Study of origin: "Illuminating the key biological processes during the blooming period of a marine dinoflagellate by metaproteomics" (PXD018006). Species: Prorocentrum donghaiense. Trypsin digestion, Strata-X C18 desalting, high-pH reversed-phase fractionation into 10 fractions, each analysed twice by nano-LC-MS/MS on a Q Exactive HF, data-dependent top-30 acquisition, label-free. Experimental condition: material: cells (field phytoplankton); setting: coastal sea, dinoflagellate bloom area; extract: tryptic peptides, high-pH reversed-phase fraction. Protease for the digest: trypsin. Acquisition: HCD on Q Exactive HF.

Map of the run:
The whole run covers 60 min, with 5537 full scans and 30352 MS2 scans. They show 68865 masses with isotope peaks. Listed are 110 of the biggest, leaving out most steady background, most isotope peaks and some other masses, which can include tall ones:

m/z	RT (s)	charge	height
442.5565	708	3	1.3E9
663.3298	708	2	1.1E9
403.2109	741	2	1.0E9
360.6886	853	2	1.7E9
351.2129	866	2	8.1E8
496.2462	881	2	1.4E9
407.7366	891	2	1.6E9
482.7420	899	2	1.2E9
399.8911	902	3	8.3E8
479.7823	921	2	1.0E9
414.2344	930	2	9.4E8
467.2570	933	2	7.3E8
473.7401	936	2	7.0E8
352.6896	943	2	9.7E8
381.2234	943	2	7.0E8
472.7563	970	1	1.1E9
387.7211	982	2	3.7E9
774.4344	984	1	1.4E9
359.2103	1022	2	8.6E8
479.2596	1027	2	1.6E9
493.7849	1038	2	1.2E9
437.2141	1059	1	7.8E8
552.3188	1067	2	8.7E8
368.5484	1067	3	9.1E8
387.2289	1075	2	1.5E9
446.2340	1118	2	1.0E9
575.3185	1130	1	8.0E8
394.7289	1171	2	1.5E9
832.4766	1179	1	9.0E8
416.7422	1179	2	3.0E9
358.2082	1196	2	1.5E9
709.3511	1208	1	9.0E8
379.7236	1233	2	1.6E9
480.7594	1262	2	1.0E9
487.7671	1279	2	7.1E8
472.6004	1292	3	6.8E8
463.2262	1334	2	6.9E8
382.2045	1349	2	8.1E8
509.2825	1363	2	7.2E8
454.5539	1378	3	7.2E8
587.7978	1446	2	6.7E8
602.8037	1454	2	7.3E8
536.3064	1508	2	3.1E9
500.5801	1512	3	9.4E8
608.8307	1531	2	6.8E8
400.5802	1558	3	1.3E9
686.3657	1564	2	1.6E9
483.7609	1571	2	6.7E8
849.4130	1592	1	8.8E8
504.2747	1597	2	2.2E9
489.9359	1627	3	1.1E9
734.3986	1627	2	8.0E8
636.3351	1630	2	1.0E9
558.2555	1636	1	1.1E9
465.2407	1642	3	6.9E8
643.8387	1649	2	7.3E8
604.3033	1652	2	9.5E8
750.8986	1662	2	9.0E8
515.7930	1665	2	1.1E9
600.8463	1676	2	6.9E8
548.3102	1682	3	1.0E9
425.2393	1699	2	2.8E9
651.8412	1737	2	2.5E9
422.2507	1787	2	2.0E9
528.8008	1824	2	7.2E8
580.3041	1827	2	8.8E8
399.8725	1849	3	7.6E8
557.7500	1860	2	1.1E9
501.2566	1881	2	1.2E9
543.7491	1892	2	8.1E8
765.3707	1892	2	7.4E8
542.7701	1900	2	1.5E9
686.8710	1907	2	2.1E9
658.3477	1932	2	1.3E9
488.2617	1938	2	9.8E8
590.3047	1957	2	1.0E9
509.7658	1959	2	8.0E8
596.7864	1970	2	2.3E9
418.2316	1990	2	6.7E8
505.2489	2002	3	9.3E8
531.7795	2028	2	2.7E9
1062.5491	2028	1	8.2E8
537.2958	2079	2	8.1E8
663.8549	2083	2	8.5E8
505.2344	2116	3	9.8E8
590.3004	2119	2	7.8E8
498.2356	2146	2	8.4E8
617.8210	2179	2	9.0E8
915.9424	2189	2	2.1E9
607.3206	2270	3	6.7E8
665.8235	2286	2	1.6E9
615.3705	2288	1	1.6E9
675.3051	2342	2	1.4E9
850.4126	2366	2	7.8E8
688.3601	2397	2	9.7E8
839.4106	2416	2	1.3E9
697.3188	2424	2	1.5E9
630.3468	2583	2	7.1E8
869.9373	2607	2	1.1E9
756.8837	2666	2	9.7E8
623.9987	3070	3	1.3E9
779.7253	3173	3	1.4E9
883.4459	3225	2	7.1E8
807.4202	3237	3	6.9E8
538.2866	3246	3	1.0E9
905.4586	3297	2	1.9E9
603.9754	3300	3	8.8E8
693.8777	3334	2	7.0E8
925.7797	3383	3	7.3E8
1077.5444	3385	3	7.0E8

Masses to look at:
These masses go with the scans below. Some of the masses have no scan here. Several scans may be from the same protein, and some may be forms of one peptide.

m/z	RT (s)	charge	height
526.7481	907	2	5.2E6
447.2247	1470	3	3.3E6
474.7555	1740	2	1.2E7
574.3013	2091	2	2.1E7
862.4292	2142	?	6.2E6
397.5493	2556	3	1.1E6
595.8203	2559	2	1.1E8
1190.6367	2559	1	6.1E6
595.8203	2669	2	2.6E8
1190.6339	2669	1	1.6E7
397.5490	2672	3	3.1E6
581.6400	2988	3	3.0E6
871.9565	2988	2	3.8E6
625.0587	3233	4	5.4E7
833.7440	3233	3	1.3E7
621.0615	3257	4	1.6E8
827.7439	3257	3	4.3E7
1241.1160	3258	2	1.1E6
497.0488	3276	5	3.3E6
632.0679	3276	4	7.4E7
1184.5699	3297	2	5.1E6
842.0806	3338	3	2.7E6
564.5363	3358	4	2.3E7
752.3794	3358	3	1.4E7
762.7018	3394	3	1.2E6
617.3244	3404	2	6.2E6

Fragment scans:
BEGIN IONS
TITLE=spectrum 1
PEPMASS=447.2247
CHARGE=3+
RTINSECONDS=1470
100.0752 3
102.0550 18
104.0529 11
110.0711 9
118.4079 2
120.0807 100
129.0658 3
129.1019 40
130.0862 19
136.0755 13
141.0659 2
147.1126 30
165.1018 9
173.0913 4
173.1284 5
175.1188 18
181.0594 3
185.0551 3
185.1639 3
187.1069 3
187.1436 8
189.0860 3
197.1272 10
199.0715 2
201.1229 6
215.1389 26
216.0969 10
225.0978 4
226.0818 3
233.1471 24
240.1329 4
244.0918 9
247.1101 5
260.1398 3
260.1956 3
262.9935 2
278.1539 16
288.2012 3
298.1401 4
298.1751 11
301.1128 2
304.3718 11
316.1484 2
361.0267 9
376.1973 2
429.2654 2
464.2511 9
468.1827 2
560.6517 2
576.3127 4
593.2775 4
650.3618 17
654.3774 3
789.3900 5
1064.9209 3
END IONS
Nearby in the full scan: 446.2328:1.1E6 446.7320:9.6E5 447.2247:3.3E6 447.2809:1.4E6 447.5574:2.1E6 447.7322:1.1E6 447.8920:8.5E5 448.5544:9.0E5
Ions assigned: nothing assigned
Shortlist: none found

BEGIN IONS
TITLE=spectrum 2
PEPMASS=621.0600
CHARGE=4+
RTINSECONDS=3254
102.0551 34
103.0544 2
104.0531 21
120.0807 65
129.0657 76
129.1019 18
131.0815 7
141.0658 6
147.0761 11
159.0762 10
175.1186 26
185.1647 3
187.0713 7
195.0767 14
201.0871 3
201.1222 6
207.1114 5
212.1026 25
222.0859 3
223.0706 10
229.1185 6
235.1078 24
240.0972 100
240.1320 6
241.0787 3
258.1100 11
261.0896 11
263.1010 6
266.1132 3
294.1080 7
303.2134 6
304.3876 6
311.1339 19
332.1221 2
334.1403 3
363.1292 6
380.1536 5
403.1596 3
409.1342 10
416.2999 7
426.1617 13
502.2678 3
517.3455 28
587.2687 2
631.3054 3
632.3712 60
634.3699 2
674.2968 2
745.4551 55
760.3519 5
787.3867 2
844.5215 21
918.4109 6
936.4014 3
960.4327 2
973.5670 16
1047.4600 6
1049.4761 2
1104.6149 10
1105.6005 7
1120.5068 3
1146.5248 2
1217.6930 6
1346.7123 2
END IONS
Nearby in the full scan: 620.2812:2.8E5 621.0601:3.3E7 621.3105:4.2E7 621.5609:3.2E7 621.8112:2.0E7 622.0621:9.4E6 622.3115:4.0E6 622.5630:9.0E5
Ions assigned:
  102.06 a1+
  104.05 immonium M
  120.08 immonium F
  131.08 int(SA-CO)
  141.07 int(SA-H2O)
  159.08 int(SA)
  175.12 y1+
  187.07 int(AD)
  201.09 int(AE)
  201.12 int(EV-CO)
  207.11 int(FS-CO)
  229.12 int(EV)
  235.11 int(FS)
  240.10 b2-H2O+
  241.08 b2-NH3+
  258.11 b2+
  261.09 int(ME)
  263.10 int(DF)
  303.21 y2+
  311.13 b3-H2O+
  334.14 int(ADF)
  416.30 y3+
  426.16 b4-H2O+
  502.27 int(KELM)
  517.35 y4+
  632.37 y5+
  745.46 y6+
  844.52 y7+
  973.57 y8+
  1104.61 y9+
  1217.69 y10+
Shortlist:
1. EQADFSAEEKELMEVIDTLKR (99%)
Protein: Uncharacterized protein (PCOR1329_LOCUS39573, A0ABN9TJQ6, Prorocentrum cordatum)

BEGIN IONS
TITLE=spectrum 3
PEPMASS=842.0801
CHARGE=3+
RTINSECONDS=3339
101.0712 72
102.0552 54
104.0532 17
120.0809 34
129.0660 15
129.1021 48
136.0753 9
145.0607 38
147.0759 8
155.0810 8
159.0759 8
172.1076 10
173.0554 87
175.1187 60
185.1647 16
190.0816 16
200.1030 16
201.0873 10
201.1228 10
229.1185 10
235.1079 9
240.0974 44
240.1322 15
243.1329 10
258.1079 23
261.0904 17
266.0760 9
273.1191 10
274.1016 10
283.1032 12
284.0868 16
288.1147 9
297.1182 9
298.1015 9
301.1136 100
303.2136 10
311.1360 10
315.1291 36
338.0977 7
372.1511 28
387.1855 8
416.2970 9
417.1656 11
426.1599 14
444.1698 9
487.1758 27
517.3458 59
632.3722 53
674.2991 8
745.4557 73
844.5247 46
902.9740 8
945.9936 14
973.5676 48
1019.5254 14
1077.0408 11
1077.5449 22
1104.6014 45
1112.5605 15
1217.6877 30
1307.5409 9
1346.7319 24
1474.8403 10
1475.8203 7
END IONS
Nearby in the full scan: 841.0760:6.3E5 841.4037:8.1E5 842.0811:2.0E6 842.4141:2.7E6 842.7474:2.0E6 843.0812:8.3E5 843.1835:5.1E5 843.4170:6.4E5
Compared with scan 2, this peptide measures about 43.01 Da heavier. The peaks in common include scan 2's y3+, y4+, y5+, y6+, y7+, y8+, y9+ and y10+. Shifted by that mass: scan 2's b2+ to 301.11.
Ions assigned:
  101.07 immonium Q
  102.06 immonium E
  104.05 immonium M
  120.08 immonium F
  145.06 a1+
  159.08 int(SA)
  172.11 int(QA-CO)
  173.06 b1+
  175.12 y1+
  200.10 int(QA)
  201.09 int(AE)
  201.12 int(EV-CO)
  229.12 int(EV)
  235.11 int(FS)
  243.13 int(EL)
  261.09 int(ME)
  273.12 a2+
  283.10 b2-H2O+
  284.09 b2-NH3+
  301.11 b2+
  303.21 y2+
  315.13 int(QAD)
  372.15 b3+
  387.19 int(EEK)
  416.30 y3+
  487.18 b4+
  517.35 y4+
  632.37 y5+
  745.46 y6+
  844.52 y7+
  945.99 y16++
  973.57 y8+
  1019.53 y17++
  1077.04 y18++
  1077.54 y18++ isotope
  1104.60 y9+
  1112.56 y19++
  1217.69 y10+
  1307.54 b11+
  1346.73 y11+
  1474.84 y12+
Shortlist:
1. [Carbamyl]-EQADFSAEEKELMEVIDTLKR (90%)
Protein: Uncharacterized protein (PCOR1329_LOCUS39573, A0ABN9TJQ6, Prorocentrum cordatum)

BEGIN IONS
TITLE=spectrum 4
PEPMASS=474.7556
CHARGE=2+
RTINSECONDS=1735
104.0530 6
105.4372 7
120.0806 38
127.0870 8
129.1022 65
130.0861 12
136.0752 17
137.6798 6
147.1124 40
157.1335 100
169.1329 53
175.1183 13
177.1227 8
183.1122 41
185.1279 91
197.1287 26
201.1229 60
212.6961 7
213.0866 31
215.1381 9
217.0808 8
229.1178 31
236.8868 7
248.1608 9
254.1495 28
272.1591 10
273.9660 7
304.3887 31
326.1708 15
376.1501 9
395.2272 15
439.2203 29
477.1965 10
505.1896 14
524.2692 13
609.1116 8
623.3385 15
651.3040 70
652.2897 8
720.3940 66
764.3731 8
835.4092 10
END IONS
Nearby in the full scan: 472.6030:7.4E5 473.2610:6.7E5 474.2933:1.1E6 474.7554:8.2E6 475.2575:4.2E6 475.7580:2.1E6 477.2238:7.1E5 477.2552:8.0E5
Ions assigned:
  129.10 y1-H2O+
  130.09 y1-NH3+
  136.08 immonium Y
  147.11 y1+
  157.13 a2+
  185.13 b2+
  326.17 int(LPD)
  376.15 int(PDY)
  439.22 y3+
  505.19 int(PDYE)
  651.30 y5+
  764.37 y6+
  835.41 y7+
Shortlist:
1. LALPDYEK (80%)
Protein: Acetyl-coenzyme A synthetase (PCOR1329_LOCUS39881, A0ABN9TK47, Prorocentrum cordatum), if the peptide is right

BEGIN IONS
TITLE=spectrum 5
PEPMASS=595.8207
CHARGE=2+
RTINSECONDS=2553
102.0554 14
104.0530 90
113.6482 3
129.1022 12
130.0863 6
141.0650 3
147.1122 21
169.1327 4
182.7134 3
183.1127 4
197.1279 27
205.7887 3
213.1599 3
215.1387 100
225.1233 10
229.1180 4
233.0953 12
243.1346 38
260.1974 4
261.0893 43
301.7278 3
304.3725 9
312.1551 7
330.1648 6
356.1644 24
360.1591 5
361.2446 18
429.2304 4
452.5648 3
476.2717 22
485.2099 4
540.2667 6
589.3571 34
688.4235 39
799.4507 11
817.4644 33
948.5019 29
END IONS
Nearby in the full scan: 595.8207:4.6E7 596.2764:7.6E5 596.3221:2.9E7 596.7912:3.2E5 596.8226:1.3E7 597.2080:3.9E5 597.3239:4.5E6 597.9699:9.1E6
Ions assigned:
  102.06 a1+
  104.05 immonium M
  129.10 y1-H2O+
  130.09 y1-NH3+
  147.11 y1+
  213.16 int(VI)
  215.14 a2+
  225.12 b2-H2O+
  229.12 int(EV)
  233.10 int(ME-CO)
  243.13 b2+
  260.20 y2+
  261.09 int(ME)
  312.16 int(IDT-H2O)
  330.16 int(IDT)
  356.16 b3-H2O+
  360.16 int(MEV)
  361.24 y3+
  476.27 y4+
  485.21 b4-H2O+
  589.36 y5+
  688.42 y6+
  799.45 y7-H2O+
  817.46 y7+
  948.50 y8+
Shortlist:
1. ELMEVIDTLK (99%)
Protein: Uncharacterized protein (PCOR1329_LOCUS39573, A0ABN9TJQ6, Prorocentrum cordatum)

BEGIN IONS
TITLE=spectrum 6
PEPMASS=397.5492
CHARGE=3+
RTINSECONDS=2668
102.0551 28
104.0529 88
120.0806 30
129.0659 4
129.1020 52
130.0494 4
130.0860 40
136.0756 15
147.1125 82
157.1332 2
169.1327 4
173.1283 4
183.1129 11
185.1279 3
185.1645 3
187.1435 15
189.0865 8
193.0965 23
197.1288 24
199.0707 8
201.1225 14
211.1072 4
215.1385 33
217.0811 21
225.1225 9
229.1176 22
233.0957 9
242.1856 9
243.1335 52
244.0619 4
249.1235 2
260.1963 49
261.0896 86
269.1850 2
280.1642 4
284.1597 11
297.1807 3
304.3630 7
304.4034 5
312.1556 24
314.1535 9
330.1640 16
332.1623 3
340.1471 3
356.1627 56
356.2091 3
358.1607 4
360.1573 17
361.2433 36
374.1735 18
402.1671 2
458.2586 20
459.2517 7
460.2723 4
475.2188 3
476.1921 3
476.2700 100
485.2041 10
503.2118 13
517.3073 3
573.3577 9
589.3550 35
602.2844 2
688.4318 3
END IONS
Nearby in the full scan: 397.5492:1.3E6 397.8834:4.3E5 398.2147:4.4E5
Same neutral mass as scan 5, at another charge, but 2 min later. The peaks in common include that scan's b2+, y1+, y2+, y3+, y4+ and y5+.
Ions assigned:
  102.06 a1+
  104.05 immonium M
  129.10 y1-H2O+
  130.09 y1-NH3+
  147.11 y1+
  189.09 int(DT-CO)
  199.07 int(DT-H2O)
  201.12 int(EV-CO)
  211.11 int(EV-H2O)
  215.14 a2+
  217.08 int(DT)
  225.12 b2-H2O+
  229.12 int(EV)
  233.10 int(ME-CO)
  242.19 y2-H2O+
  243.13 b2+
  260.20 y2+
  261.09 int(ME)
  312.16 int(IDT-H2O)
  330.16 int(IDT)
  356.16 b3-H2O+
  360.16 int(MEV)
  361.24 y3+
  374.17 b3+
  458.26 y4-H2O+
  475.22 a4+
  476.27 y4+
  485.20 b4-H2O+
  503.21 b4+
  589.36 y5+
  602.28 b5+
Shortlist:
1. ELMEVIDTLK (99%)
Protein: Uncharacterized protein (PCOR1329_LOCUS39573, A0ABN9TJQ6, Prorocentrum cordatum)

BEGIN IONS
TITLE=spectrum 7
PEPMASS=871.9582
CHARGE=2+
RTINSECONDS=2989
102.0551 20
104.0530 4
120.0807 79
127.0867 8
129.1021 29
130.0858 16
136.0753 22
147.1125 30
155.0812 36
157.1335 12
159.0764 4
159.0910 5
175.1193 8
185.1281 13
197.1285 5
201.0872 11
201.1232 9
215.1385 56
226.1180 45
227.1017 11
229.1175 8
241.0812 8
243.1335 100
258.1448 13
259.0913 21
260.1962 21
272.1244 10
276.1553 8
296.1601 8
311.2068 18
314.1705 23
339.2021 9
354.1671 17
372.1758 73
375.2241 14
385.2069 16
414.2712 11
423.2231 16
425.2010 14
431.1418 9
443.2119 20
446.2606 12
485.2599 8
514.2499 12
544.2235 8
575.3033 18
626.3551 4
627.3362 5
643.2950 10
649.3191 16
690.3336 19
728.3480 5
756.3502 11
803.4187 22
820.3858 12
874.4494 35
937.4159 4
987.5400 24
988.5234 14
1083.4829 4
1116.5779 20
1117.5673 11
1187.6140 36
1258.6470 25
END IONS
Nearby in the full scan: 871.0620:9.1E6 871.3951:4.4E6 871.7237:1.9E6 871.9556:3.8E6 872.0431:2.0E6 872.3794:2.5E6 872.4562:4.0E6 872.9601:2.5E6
Ions assigned:
  102.06 immonium E
  129.10 y1-H2O+
  130.09 y1-NH3+
  147.11 y1+
  157.13 int(LA-CO)
  185.13 int(LA)
  201.09 int(AE)
  201.12 int(LD-CO)
  215.14 a2+
  229.12 int(LD)
  241.08 int(EE-H2O)
  243.13 b2+
  259.09 int(EE)
  260.20 y2+
  272.12 int(AAE)
  296.16 int(ELA-H2O)
  314.17 int(ELA)
  354.17 b3-H2O+
  372.18 b3+
  375.22 y3+
  385.21 int(ELAA)
  431.14 int(DEAD)
  443.21 int(EELA)
  446.26 y4+
  485.26 b4+
  575.30 y5+
  627.34 b6+
  690.33 y6+
  803.42 y7+
  874.45 y8+
  987.54 y9+
  1116.58 y10+
  1187.61 y11+
  1258.65 y12+
Shortlist:
1. IEELAAELALDEADLK (99%)
Protein: Uncharacterized protein (PCOR1329_LOCUS39573, A0ABN9TJQ6, Prorocentrum cordatum)

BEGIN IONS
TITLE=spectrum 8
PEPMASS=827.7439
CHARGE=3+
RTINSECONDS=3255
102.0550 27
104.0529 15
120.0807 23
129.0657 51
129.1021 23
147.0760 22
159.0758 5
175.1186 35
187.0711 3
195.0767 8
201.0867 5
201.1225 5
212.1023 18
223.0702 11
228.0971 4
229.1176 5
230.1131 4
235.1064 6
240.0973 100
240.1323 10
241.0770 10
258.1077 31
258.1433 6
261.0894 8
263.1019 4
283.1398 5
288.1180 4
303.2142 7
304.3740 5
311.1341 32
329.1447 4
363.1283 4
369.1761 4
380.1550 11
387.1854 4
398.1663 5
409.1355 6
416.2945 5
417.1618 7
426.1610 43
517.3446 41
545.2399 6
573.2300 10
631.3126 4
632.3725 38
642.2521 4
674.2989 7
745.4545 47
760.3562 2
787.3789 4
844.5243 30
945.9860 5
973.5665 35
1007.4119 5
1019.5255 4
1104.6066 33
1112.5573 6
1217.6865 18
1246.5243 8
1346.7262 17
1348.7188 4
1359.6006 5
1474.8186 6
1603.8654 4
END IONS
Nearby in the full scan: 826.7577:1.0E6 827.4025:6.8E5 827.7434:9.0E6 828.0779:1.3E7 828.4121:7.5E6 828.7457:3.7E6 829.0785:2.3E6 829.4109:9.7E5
The same neutral mass as scan 2, at another charge and at about the same time. Shared peaks include that scan's y3+, y4+, y5+, y6+, y7+, y8+, y9+ and y10+.
Ions assigned:
  102.06 a1+
  104.05 immonium M
  120.08 immonium F
  159.08 int(SA)
  175.12 y1+
  187.07 int(AD)
  201.09 int(AE)
  201.12 int(EV-CO)
  229.12 int(EV)
  230.11 a2+
  235.11 int(FS)
  240.10 b2-H2O+
  240.13 int(EK-H2O)
  258.11 b2+
  258.14 int(EK)
  261.09 int(ME)
  263.10 int(DF)
  288.12 int(SAE)
  303.21 y2+
  311.13 b3-H2O+
  329.14 b3+
  369.18 int(EEK-H2O)
  387.19 int(EEK)
  416.29 y3+
  417.16 int(SAEE)
  426.16 b4-H2O+
  517.34 y4+
  573.23 b5-H2O+
  632.37 y5+
  745.45 y6+
  844.52 y7+
  945.99 y16++
  973.57 y8+
  1019.53 y17++
  1104.61 y9+
  1112.56 y19++
  1217.69 y10+
  1246.52 b11-H2O+
  1346.73 y11+
  1359.60 b12-H2O+
  1474.82 y12+
  1603.87 y13+
Shortlist:
1. EQADFSAEEKELMEVIDTLKR (99%)
Protein: Uncharacterized protein (PCOR1329_LOCUS39573, A0ABN9TJQ6, Prorocentrum cordatum)

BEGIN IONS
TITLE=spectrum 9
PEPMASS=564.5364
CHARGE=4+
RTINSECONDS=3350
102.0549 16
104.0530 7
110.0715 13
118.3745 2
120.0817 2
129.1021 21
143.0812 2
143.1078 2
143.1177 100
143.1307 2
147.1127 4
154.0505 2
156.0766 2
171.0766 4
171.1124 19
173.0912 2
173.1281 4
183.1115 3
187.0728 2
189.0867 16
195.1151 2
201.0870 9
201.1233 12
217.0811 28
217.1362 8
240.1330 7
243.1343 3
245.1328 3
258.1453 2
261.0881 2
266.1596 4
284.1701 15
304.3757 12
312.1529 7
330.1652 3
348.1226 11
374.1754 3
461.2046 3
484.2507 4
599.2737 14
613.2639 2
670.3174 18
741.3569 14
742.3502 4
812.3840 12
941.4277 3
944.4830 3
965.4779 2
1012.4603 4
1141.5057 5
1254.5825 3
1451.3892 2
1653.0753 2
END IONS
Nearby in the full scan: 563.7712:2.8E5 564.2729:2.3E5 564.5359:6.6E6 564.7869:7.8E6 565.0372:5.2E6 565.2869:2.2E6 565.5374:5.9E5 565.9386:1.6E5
Ions assigned: nothing assigned
Shortlist: unidentified

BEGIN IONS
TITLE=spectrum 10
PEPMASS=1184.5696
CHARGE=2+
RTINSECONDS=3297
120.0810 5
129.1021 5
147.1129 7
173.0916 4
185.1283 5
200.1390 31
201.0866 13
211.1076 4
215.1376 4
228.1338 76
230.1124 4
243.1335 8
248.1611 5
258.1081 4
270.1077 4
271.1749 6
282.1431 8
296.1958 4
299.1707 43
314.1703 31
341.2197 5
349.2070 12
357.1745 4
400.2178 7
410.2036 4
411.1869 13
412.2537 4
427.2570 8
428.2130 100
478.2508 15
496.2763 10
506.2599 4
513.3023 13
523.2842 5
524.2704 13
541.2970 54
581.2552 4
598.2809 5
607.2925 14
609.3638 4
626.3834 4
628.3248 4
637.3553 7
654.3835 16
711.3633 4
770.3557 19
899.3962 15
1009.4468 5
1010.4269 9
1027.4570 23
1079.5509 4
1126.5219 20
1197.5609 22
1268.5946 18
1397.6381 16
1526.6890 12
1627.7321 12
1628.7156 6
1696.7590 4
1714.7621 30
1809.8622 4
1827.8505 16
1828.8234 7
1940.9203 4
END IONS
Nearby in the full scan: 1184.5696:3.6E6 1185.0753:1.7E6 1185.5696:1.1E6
Ions assigned: nothing assigned
Shortlist: no reliable match

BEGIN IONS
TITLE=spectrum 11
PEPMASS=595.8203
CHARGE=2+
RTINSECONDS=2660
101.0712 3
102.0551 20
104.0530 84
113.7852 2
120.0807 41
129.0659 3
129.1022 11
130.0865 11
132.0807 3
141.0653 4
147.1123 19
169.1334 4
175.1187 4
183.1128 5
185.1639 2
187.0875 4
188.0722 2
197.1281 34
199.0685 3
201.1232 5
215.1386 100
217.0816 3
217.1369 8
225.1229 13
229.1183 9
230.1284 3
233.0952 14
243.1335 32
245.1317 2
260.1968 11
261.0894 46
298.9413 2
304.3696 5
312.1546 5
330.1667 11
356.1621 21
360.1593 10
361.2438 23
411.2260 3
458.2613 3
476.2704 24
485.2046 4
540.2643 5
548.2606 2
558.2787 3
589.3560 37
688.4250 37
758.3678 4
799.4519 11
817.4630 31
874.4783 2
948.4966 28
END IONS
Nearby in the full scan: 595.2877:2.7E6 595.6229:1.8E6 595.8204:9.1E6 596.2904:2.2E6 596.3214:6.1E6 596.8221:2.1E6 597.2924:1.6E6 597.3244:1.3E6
Same neutral mass as scan 6, at another charge and at about the same time. Shared peaks include scan 6's b2+, y1+, y2+, y3+, y4+ and y5+.
Ions assigned:
  102.06 a1+
  104.05 immonium M
  129.10 y1-H2O+
  130.09 y1-NH3+
  147.11 y1+
  201.12 int(EV-CO)
  215.14 a2+
  217.08 int(DT)
  217.14 int(LM-CO)
  225.12 b2-H2O+
  229.12 int(EV)
  233.10 int(ME-CO)
  243.13 b2+
  245.13 int(LM)
  260.20 y2+
  261.09 int(ME)
  312.15 int(IDT-H2O)
  330.17 int(IDT)
  356.16 b3-H2O+
  360.16 int(MEV)
  361.24 y3+
  458.26 y4-H2O+
  476.27 y4+
  485.20 b4-H2O+
  589.36 y5+
  688.43 y6+
  799.45 y7-H2O+
  817.46 y7+
  948.50 y8+
Shortlist:
1. ELMEVIDTLK (99%)
Protein: Uncharacterized protein (PCOR1329_LOCUS39573, A0ABN9TJQ6, Prorocentrum cordatum)

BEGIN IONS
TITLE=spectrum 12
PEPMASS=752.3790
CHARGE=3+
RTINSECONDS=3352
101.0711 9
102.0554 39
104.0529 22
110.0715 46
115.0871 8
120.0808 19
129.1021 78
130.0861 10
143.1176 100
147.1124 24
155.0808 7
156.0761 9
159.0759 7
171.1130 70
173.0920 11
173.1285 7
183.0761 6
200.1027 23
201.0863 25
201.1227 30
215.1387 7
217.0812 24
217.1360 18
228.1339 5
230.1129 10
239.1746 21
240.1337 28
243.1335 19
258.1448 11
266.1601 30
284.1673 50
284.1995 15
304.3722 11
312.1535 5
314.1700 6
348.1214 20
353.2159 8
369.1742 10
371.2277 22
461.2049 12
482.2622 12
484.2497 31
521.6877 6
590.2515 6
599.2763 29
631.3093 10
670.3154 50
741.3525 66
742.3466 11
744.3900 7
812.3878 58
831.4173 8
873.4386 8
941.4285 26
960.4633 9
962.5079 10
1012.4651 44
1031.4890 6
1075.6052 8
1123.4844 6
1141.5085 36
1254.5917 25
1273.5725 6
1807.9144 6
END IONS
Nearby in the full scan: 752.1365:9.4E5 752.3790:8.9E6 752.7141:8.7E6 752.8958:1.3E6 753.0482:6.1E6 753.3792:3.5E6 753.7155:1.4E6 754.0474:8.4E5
Ions assigned: nothing assigned
Shortlist: no reliable match

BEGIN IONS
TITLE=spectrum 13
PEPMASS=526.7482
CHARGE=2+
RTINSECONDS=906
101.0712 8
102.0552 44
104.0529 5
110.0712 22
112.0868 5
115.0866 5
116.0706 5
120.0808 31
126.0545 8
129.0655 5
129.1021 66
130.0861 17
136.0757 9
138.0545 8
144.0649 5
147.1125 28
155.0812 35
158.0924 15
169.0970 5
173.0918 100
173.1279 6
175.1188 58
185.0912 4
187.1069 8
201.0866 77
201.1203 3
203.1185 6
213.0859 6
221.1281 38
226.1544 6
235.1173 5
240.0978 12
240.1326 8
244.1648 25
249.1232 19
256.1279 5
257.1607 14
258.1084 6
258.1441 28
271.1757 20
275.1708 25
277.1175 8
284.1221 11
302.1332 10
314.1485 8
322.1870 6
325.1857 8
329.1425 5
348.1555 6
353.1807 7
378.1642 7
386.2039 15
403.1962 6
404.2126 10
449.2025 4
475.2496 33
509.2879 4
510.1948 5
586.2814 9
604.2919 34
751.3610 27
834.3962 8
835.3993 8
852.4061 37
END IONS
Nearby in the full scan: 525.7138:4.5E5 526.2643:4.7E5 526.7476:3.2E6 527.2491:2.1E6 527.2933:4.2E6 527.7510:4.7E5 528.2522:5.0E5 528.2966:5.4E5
Ions assigned:
  101.07 immonium Q
  102.06 immonium E
  120.08 immonium F
  129.10 y1-H2O+
  130.09 y1-NH3+
  147.11 y1+
  173.09 a2+
  201.09 b2+
  221.13 int(TF-CO)
  240.10 int(EQ-H2O)
  249.12 int(TF)
  257.16 y2-H2O+
  258.11 int(EQ)
  258.14 y2-NH3+
  275.17 y2+
  277.12 int(FE)
  284.12 b3-H2O+
  302.13 b3+
  329.14 int(AEQ)
  348.16 int(FEA)
  378.16 int(ETF)
  386.20 y3-H2O+
  404.21 y3+
  449.20 b4+
  475.25 y4+
  586.28 y5-H2O+
  604.29 y5+
  751.36 y6+
  834.40 y7-H2O+
  835.40 y7-H2O+ isotope
  852.41 y7+
Shortlist:
1. AETFEAEQK (99%)
Protein: Uncharacterized protein (PCOR1329_LOCUS39573, A0ABN9TJQ6, Prorocentrum cordatum)

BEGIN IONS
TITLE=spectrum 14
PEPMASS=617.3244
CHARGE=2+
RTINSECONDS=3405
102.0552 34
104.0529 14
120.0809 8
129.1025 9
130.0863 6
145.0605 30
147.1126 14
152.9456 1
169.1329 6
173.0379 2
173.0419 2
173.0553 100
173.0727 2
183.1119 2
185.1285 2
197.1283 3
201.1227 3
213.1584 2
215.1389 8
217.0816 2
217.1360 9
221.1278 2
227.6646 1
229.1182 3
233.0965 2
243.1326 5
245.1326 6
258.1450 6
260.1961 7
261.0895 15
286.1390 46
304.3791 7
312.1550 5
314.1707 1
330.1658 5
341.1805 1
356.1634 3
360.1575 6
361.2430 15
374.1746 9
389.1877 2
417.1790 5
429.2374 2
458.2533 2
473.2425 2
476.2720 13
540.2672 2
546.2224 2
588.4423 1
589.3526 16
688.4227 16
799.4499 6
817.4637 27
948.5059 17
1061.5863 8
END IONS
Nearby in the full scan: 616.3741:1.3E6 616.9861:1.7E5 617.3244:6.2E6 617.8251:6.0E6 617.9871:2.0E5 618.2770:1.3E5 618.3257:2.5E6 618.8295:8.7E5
Compared with scan 5, the neutral mass is about 43.01 Da heavier. The peaks in common include scan 5's y1+, y2+, y3+, y4+, y5+, y6+, y7+ and y8+. Shifted by that mass: scan 5's b2+ to 286.14.
Ions assigned:
  102.06 immonium E
  104.05 immonium M
  129.10 y1-H2O+
  130.09 y1-NH3+
  145.06 a1+
  147.11 y1+
  173.06 b1+
  197.13 int(TL-H2O)
  201.12 int(EV-CO)
  213.16 int(VI)
  215.14 int(TL)
  217.08 int(DT)
  217.14 int(LM-CO)
  229.12 int(EV)
  233.10 int(ME-CO)
  245.13 int(LM)
  258.15 a2+
  260.20 y2+
  261.09 int(ME)
  286.14 b2+
  312.16 int(IDT-H2O)
  330.17 int(IDT)
  356.16 int(LME-H2O)
  360.16 int(MEV)
  361.24 y3+
  374.17 int(LME)
  389.19 a3+
  417.18 b3+
  473.24 int(LMEV)
  476.27 y4+
  546.22 b4+
  589.35 y5+
  688.42 y6+
  799.45 y7-H2O+
  817.46 y7+
  948.51 y8+
  1061.59 y9+
Shortlist:
1. [Carbamyl]-ELMEVIDTLK (90%)
Protein: Uncharacterized protein (PCOR1329_LOCUS39573, A0ABN9TJQ6, Prorocentrum cordatum)

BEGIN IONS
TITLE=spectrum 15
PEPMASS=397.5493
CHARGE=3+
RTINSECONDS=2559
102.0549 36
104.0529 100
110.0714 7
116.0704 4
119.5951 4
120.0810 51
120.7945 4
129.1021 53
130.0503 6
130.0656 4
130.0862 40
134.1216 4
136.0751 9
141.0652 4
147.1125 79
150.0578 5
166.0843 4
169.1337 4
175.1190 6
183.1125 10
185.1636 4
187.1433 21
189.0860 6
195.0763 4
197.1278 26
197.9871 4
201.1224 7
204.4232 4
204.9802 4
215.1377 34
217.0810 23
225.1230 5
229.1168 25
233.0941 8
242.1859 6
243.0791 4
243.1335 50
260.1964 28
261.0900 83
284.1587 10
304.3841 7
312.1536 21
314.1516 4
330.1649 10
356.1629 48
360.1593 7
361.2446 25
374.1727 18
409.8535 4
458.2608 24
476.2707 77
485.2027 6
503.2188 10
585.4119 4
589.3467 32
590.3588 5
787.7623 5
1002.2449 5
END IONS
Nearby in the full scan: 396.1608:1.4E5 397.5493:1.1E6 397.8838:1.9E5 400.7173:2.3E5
The same neutral mass as scan 11, at another charge, but 2 min earlier. The peaks in common include scan 11's b2+, y1+, y2+, y3+ and y4+.
Ions assigned:
  102.05 a1+
  104.05 immonium M
  129.10 y1-H2O+
  130.09 y1-NH3+
  147.11 y1+
  189.09 int(DT-CO)
  201.12 int(EV-CO)
  215.14 a2+
  217.08 int(DT)
  225.12 b2-H2O+
  229.12 int(EV)
  233.09 int(ME-CO)
  242.19 y2-H2O+
  243.08 int(ME-H2O)
  243.13 b2+
  260.20 y2+
  261.09 int(ME)
  312.15 int(IDT-H2O)
  330.16 int(IDT)
  356.16 b3-H2O+
  360.16 int(MEV)
  361.24 y3+
  374.17 b3+
  458.26 y4-H2O+
  476.27 y4+
  485.20 b4-H2O+
  503.22 b4+
Shortlist:
1. ELMEVIDTLK (99%)
Protein: Uncharacterized protein (PCOR1329_LOCUS39573, A0ABN9TJQ6, Prorocentrum cordatum)

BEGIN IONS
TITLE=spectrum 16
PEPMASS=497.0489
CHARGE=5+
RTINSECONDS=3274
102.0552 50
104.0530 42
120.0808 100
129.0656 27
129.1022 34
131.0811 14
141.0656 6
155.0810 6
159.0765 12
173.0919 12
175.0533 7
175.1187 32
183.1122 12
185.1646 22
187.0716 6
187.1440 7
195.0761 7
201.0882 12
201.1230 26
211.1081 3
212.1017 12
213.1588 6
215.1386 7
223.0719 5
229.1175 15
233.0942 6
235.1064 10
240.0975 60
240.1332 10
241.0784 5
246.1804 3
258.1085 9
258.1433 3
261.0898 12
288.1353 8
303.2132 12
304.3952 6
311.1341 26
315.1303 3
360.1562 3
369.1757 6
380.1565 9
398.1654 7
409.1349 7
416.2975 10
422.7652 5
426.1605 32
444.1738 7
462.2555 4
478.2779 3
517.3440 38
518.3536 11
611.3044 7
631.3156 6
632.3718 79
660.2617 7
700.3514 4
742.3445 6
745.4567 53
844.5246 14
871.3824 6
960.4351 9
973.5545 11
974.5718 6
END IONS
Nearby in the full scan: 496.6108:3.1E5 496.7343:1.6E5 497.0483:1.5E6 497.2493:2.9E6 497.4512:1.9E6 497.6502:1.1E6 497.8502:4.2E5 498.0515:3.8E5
The same neutral mass as scan 8, in a different charge state and at about the same time. Shared peaks include that scan's b2+, y1+, y2+, y3+, y4+, y5+, y6+ and y7+.
Ions assigned:
  102.06 a1+
  104.05 immonium M
  120.08 immonium F
  131.08 int(SA-CO)
  141.07 int(SA-H2O)
  159.08 int(SA)
  173.09 int(AE-CO)
  175.12 y1+
  185.16 int(VI-CO)
  187.07 int(AD)
  187.14 int(TL-CO)
  201.09 int(AE)
  201.12 int(EV-CO)
  211.11 int(EV-H2O)
  213.16 int(VI)
  215.14 int(TL)
  229.12 int(EV)
  233.09 int(ME-CO)
  235.11 int(FS)
  240.10 b2-H2O+
  240.13 int(EK-H2O)
  241.08 b2-NH3+
  258.11 b2+
  258.14 int(EK)
  261.09 int(ME)
  303.21 y2+
  311.13 b3-H2O+
  315.13 int(QAD)
  360.16 int(MEV)
  416.30 y3+
  422.77 y7++
  426.16 b4-H2O+
  444.17 b4+
  478.28 y8-H2O++
  517.34 y4+
  632.37 y5+
  660.26 b6-H2O+
  745.46 y6+
  844.52 y7+
Shortlist:
1. EQADFSAEEKELMEVIDTLKR (99%)
Protein: Uncharacterized protein (PCOR1329_LOCUS39573, A0ABN9TJQ6, Prorocentrum cordatum)

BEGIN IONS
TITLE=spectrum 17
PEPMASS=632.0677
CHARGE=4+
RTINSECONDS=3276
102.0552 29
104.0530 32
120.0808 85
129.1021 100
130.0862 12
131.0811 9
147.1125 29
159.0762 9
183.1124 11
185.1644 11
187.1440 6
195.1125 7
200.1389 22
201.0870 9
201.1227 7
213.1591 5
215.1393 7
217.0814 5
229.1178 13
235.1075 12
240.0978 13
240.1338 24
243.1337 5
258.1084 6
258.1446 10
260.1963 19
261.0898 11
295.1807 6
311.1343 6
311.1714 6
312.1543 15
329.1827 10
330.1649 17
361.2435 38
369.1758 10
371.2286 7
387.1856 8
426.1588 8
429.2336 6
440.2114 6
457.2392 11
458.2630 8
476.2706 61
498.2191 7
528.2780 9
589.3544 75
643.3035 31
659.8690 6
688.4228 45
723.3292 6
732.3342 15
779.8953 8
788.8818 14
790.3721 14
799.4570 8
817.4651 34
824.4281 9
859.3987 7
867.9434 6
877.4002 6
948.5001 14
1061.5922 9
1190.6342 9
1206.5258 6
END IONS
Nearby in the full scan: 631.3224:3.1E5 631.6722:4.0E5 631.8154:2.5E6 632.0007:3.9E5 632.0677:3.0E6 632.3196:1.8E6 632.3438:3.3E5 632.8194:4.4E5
Relative to scan 5, the neutral mass is about 1334.61 Da heavier. The peaks in common include scan 5's y1+, y2+, y3+, y4+, y5+, y6+, y7+ and y8+.
Ions assigned:
  102.06 immonium E
  104.05 immonium M
  120.08 immonium F
  129.10 y1-H2O+
  130.09 y1-NH3+
  131.08 int(SA-CO)
  147.11 y1+
  159.08 int(SA)
  183.11 b2-NH3+
  185.16 int(VI-CO)
  187.14 int(TL-CO)
  200.14 b2+
  201.12 int(EV-CO)
  213.16 int(VI)
  215.14 int(TL)
  217.08 int(DT)
  229.12 int(EV)
  235.11 int(FS)
  240.10 int(EQ-H2O)
  240.13 int(KE-H2O)
  243.13 int(EL)
  258.11 int(EQ)
  258.14 int(KE)
  260.20 y2+
  261.09 int(ME)
  295.18 y5++
  311.17 b3-H2O+
  312.15 b3-NH3+
  329.18 b3+
  330.16 int(IDT)
  361.24 y3+
  429.23 int(VIDT)
  440.21 b4-NH3+
  457.24 b4+
  458.26 y4-H2O+
  476.27 y4+
  528.28 b5+
  589.35 y5+
  643.30 b6+
  688.42 y6+
  790.37 b7+
  799.46 y7-H2O+
  817.47 y7+
  859.40 b8-H2O+
  877.40 b8+
  948.50 y8+
  1061.59 y9+
  1190.63 y10+
Shortlist:
1. AKEQADFSAE[Methyl]E[Methyl]TELMEVIDTLK (60%)
2. AKEQADFSAEE[Methyl]TE[Methyl]LMEVIDTLK (15%)
3. AKEQADFSAE[Methyl]ETE[Methyl]LMEVIDTLK (15%)
Positional isomers that this scan does not fully resolve.
Protein: a variant or close relative of Uncharacterized protein (PCOR1329_LOCUS39573, A0ABN9TJQ6, Prorocentrum cordatum)

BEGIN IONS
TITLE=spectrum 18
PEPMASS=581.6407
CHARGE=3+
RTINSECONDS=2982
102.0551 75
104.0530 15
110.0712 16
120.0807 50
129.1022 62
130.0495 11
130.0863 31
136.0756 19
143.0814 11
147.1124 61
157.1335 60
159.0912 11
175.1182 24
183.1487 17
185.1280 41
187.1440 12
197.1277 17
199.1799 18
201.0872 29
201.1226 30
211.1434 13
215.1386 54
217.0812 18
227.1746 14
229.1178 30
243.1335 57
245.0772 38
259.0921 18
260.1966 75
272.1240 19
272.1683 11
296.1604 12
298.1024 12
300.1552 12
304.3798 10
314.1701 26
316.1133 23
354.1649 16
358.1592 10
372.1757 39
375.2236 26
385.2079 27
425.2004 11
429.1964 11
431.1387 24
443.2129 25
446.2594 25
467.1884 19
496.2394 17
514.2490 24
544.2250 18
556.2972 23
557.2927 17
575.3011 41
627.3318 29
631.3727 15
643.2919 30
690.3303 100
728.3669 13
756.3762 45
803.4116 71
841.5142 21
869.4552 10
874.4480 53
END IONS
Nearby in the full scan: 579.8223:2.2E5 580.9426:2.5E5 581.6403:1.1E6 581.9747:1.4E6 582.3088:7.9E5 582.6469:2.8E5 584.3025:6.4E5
Same neutral mass as scan 7, at another charge and at about the same time. The peaks in common include that scan's y1+, y2+, y3+, y4+, y5+, y6+, y7+ and y8+.
Ions assigned:
  102.06 immonium E
  129.10 y1-H2O+
  130.09 y1-NH3+
  143.08 int(AA)
  147.11 y1+
  157.13 int(LA-CO)
  185.13 int(LA)
  201.09 int(AE)
  201.12 int(LD-CO)
  215.14 a2+
  217.08 int(DE-CO)
  229.12 int(LD)
  243.13 b2+
  245.08 int(DE)
  259.09 int(EE)
  260.20 y2+
  272.12 int(AAE)
  296.16 int(ELA-H2O)
  298.10 int(DEA-H2O)
  300.16 int(ALD)
  314.17 int(ELA)
  316.11 int(DEA)
  354.16 b3-H2O+
  358.16 int(LDE)
  372.18 b3+
  375.22 y3+
  385.21 int(ELAA)
  429.20 int(ALDE)
  431.14 int(DEAD)
  443.21 int(EELA)
  446.26 y4+
  556.30 b5+
  557.29 y5-H2O+
  575.30 y5+
  627.33 b6+
  690.33 y6+
  756.38 b7+
  803.41 y7+
  869.46 b8+
  874.45 y8+
Shortlist:
1. IEELAAELALDEADLK (99%)
Protein: Uncharacterized protein (PCOR1329_LOCUS39573, A0ABN9TJQ6, Prorocentrum cordatum)

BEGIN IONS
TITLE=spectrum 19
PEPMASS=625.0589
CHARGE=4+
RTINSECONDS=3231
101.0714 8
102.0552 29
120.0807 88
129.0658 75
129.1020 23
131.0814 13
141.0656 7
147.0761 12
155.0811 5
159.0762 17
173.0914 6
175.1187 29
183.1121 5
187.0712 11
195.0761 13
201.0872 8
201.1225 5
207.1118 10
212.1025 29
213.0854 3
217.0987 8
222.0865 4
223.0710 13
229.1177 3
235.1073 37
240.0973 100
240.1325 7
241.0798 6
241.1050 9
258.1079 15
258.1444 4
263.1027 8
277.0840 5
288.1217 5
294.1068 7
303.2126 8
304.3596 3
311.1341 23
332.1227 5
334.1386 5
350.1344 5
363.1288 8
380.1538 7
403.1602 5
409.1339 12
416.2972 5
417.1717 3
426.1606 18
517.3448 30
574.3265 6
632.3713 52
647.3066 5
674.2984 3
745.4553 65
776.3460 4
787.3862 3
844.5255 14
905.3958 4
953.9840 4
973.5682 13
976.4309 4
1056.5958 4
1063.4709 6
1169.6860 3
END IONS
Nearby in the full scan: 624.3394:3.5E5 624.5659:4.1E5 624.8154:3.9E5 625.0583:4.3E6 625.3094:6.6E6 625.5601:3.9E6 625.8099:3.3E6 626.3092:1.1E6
Compared with scan 2, the neutral mass is about 16.00 Da heavier. Recurring here: scan 2's y1+, y2+, y3+, y4+, y5+, y6+, y7+ and y8+.
Ions assigned:
  101.07 immonium Q
  102.06 a1+
  120.08 immonium F
  131.08 int(SA-CO)
  141.07 int(SA-H2O)
  159.08 int(SA)
  173.09 int(AE-CO)
  175.12 y1+
  187.07 int(AD)
  201.09 int(AE)
  201.12 int(EV-CO)
  207.11 int(FS-CO)
  217.10 int(FS-H2O)
  229.12 int(EV)
  235.11 int(FS)
  240.10 b2-H2O+
  240.13 int(EK-H2O)
  241.08 b2-NH3+
  258.11 b2+
  258.14 int(EK)
  263.10 int(DF)
  277.08 int(M[Oxidation]E)
  303.21 y2+
  311.13 b3-H2O+
  332.12 int(DFS-H2O)
  334.14 int(ADF)
  350.13 int(DFS)
  416.30 y3+
  426.16 b4-H2O+
  517.34 y4+
  632.37 y5+
  745.46 y6+
  844.53 y7+
  953.98 y16++
  973.57 y8+
  1056.60 y9-CH4SO+
  1169.69 y10-CH4SO+
Shortlist:
1. EQADFSAEEKELM[Oxidation]EVIDTLKR (99%)
Protein: Uncharacterized protein (PCOR1329_LOCUS39573, A0ABN9TJQ6, Prorocentrum cordatum)

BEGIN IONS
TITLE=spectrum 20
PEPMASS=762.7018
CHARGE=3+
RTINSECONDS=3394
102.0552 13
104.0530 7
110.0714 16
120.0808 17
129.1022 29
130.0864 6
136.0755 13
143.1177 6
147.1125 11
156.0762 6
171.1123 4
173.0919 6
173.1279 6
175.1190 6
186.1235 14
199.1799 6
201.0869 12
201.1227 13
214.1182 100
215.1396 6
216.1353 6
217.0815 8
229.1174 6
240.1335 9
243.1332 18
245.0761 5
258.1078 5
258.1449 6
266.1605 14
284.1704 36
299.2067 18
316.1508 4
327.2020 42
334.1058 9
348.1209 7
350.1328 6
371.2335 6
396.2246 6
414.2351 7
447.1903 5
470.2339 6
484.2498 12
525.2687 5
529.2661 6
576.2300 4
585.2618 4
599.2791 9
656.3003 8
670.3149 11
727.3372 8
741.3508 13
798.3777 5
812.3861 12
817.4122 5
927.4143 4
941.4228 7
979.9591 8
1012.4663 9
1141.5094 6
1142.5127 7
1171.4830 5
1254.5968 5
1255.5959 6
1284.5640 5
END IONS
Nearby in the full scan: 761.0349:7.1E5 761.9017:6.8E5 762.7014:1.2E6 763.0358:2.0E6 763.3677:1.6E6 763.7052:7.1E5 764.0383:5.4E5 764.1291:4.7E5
Ions assigned:
  102.06 immonium E
  104.05 immonium M
  110.07 immonium H
  129.10 y1-H2O+
  130.09 y1-NH3+
  147.11 y1+
  173.09 int(EA-CO)
  173.13 int(IS-CO)
  186.12 a2+
  201.09 int(EA)
  201.12 int(IS)
  214.12 b2+
  215.14 int(LE-CO)
  229.12 int(ID)
  243.13 int(LE)
  258.11 int(AAD)
  266.16 y2-H2O+
  284.17 y2+
  299.21 a3+
  316.15 int(ISD)
  327.20 b3+
  396.22 b4-H2O+
  414.24 b4+
  484.25 y4+
  529.27 b5+
  599.28 y5+
  670.31 y6+
  741.35 y7+
  812.39 y8+
  941.42 y9+
  1012.47 y10+
  1141.51 y11+
  1142.51 y11+ isotope
  1254.60 y12+
  1255.60 y12+ isotope
Shortlist:
1. [Carbamyl]-GLISDM[Oxidation]IDKLEAEAAADAEHK (90%)
Protein: Uncharacterized protein (PCOR1329_LOCUS39573, A0ABN9TJQ6, Prorocentrum cordatum)

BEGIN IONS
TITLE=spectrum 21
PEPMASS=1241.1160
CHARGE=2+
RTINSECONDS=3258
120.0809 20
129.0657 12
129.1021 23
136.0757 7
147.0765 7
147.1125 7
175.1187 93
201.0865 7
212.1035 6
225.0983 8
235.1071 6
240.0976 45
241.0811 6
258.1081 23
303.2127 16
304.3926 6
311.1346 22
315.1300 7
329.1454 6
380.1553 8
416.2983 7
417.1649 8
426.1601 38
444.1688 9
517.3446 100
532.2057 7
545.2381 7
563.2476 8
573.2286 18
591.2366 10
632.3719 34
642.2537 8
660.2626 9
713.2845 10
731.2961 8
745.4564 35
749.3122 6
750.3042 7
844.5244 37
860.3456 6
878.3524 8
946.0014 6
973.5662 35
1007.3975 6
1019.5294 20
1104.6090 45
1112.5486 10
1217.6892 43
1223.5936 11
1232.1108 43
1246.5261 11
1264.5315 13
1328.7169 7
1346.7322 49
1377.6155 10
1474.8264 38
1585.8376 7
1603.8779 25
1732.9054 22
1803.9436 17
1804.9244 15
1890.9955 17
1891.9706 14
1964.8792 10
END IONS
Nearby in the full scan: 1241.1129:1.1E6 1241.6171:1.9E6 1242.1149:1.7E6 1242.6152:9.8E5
The same neutral mass as scan 2, at another charge and at about the same time. The peaks in common include that scan's y3+, y4+, y5+, y6+, y7+, y8+, y9+ and y10+.
Ions assigned:
  120.08 immonium F
  175.12 y1+
  201.09 int(AE)
  235.11 int(FS)
  240.10 b2-H2O+
  241.08 b2-NH3+
  258.11 b2+
  303.21 y2+
  311.13 b3-H2O+
  315.13 int(QAD)
  329.15 b3+
  416.30 y3+
  426.16 b4-H2O+
  444.17 b4+
  517.34 y4+
  563.25 a5+
  573.23 b5-H2O+
  591.24 b5+
  632.37 y5+
  660.26 b6-H2O+
  731.30 b7-H2O+
  745.46 y6+
  749.31 b7+
  844.52 y7+
  860.35 b8-H2O+
  878.35 b8+
  946.00 y16++
  973.57 y8+
  1007.40 b9+
  1019.53 y17++
  1104.61 y9+
  1217.69 y10+
  1232.11 p-H2O++
  1246.53 b11-H2O+
  1264.53 b11+
  1328.72 y11-H2O+
  1346.73 y11+
  1377.62 b12+
  1474.83 y12+
  1603.88 y13+
  1732.91 y14+
  1803.94 y15+
  1891.00 y16+
  1964.88 b17+
Shortlist:
1. EQADFSAEEKELMEVIDTLKR (99%)
Protein: Uncharacterized protein (PCOR1329_LOCUS39573, A0ABN9TJQ6, Prorocentrum cordatum)

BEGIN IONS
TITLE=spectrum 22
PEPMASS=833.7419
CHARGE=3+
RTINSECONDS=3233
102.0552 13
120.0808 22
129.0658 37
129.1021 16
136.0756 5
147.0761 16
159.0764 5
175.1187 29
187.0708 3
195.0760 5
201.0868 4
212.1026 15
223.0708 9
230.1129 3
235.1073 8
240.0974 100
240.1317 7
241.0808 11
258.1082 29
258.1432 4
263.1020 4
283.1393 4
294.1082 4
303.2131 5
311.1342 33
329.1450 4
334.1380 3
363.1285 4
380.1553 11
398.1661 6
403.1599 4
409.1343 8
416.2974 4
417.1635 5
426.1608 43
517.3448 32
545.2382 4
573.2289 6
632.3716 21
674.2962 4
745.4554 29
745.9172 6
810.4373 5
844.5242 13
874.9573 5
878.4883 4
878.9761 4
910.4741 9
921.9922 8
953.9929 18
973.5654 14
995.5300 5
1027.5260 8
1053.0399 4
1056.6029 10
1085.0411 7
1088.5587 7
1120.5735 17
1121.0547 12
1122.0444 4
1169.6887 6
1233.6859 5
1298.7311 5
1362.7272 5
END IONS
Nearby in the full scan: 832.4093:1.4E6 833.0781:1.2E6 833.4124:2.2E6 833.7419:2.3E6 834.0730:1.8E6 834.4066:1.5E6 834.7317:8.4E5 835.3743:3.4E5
Ions assigned:
  102.06 a1+
  120.08 immonium F
  159.08 int(SA)
  175.12 y1+
  187.07 int(AD)
  201.09 int(AE)
  230.11 a2+
  235.11 int(FS)
  240.10 b2-H2O+
  240.13 int(EK-H2O)
  241.08 b2-NH3+
  258.11 b2+
  258.14 int(EK)
  263.10 int(DF)
  303.21 y2+
  311.13 b3-H2O+
  329.15 b3+
  334.14 int(ADF)
  416.30 y3+
  417.16 int(SAEE)
  426.16 b4-H2O+
  517.34 y4+
  573.23 b5-H2O+
  632.37 y5+
  745.46 y6+
  745.92 y12++
  810.44 y13++
  844.52 y7+
  874.96 y14++
  910.47 y15++
  921.99 y16-CH4SO++
  953.99 y16++
  973.57 y8+
  995.53 y17-CH4SO++
  1027.53 y17++
  1053.04 y18-CH4SO++
  1056.60 y9-CH4SO+
  1085.04 y18++
  1169.69 y10-CH4SO+
  1233.69 y10+
  1298.73 y11-CH4SO+
  1362.73 y11+
Shortlist:
1. EQADFSAEEKELM[Oxidation]EVIDTLKR selected as M+2 (99%)
Protein: Uncharacterized protein (PCOR1329_LOCUS39573, A0ABN9TJQ6, Prorocentrum cordatum)

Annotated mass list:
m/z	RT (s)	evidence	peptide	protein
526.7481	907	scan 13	AETFEAEQK	Uncharacterized protein (A0ABN9TJQ6)
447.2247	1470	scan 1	unknown	-
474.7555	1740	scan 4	LALPDYEK (uncertain)	Acetyl-coenzyme A synthetase (A0ABN9TK47), if the peptide is right
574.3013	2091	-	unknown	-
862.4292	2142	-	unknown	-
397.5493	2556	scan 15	ELMEVIDTLK	Uncharacterized protein (A0ABN9TJQ6)
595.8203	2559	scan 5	ELMEVIDTLK	Uncharacterized protein (A0ABN9TJQ6)
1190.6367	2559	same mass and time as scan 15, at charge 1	ELMEVIDTLK	Uncharacterized protein (A0ABN9TJQ6)
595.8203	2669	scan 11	ELMEVIDTLK	Uncharacterized protein (A0ABN9TJQ6)
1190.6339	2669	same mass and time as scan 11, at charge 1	ELMEVIDTLK	Uncharacterized protein (A0ABN9TJQ6)
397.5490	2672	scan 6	ELMEVIDTLK	Uncharacterized protein (A0ABN9TJQ6)
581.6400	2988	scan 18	IEELAAELALDEADLK	Uncharacterized protein (A0ABN9TJQ6)
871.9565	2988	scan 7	IEELAAELALDEADLK	Uncharacterized protein (A0ABN9TJQ6)
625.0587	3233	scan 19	EQADFSAEEKELM[Oxidation]EVIDTLKR	Uncharacterized protein (A0ABN9TJQ6)
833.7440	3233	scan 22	EQADFSAEEKELM[Oxidation]EVIDTLKR selected as M+2	Uncharacterized protein (A0ABN9TJQ6)
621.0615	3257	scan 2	EQADFSAEEKELMEVIDTLKR	Uncharacterized protein (A0ABN9TJQ6)
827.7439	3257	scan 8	EQADFSAEEKELMEVIDTLKR	Uncharacterized protein (A0ABN9TJQ6)
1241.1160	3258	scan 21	EQADFSAEEKELMEVIDTLKR	Uncharacterized protein (A0ABN9TJQ6)
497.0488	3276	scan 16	EQADFSAEEKELMEVIDTLKR	Uncharacterized protein (A0ABN9TJQ6)
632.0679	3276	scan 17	AKEQADFSAE[Methyl]E[Methyl]TELMEVIDTLK (site uncertain)	a variant or close relative of Uncharacterized protein (A0ABN9TJQ6)
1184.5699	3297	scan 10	unknown	-
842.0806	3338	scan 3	[Carbamyl]-EQADFSAEEKELMEVIDTLKR	Uncharacterized protein (A0ABN9TJQ6)
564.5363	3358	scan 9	unknown	-
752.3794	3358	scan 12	unknown	-
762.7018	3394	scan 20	[Carbamyl]-GLISDM[Oxidation]IDKLEAEAAADAEHK	Uncharacterized protein (A0ABN9TJQ6)
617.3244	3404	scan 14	[Carbamyl]-ELMEVIDTLK	Uncharacterized protein (A0ABN9TJQ6)

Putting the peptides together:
- Scans 2, 3, 5, 6, 7, 8, 11, 13, 14, 15, 16, 17, 18, 19, 20, 21 and 22: 6 peptides of Uncharacterized protein (PCOR1329_LOCUS39573, A0ABN9TJQ6, Prorocentrum cordatum) or of its close relatives.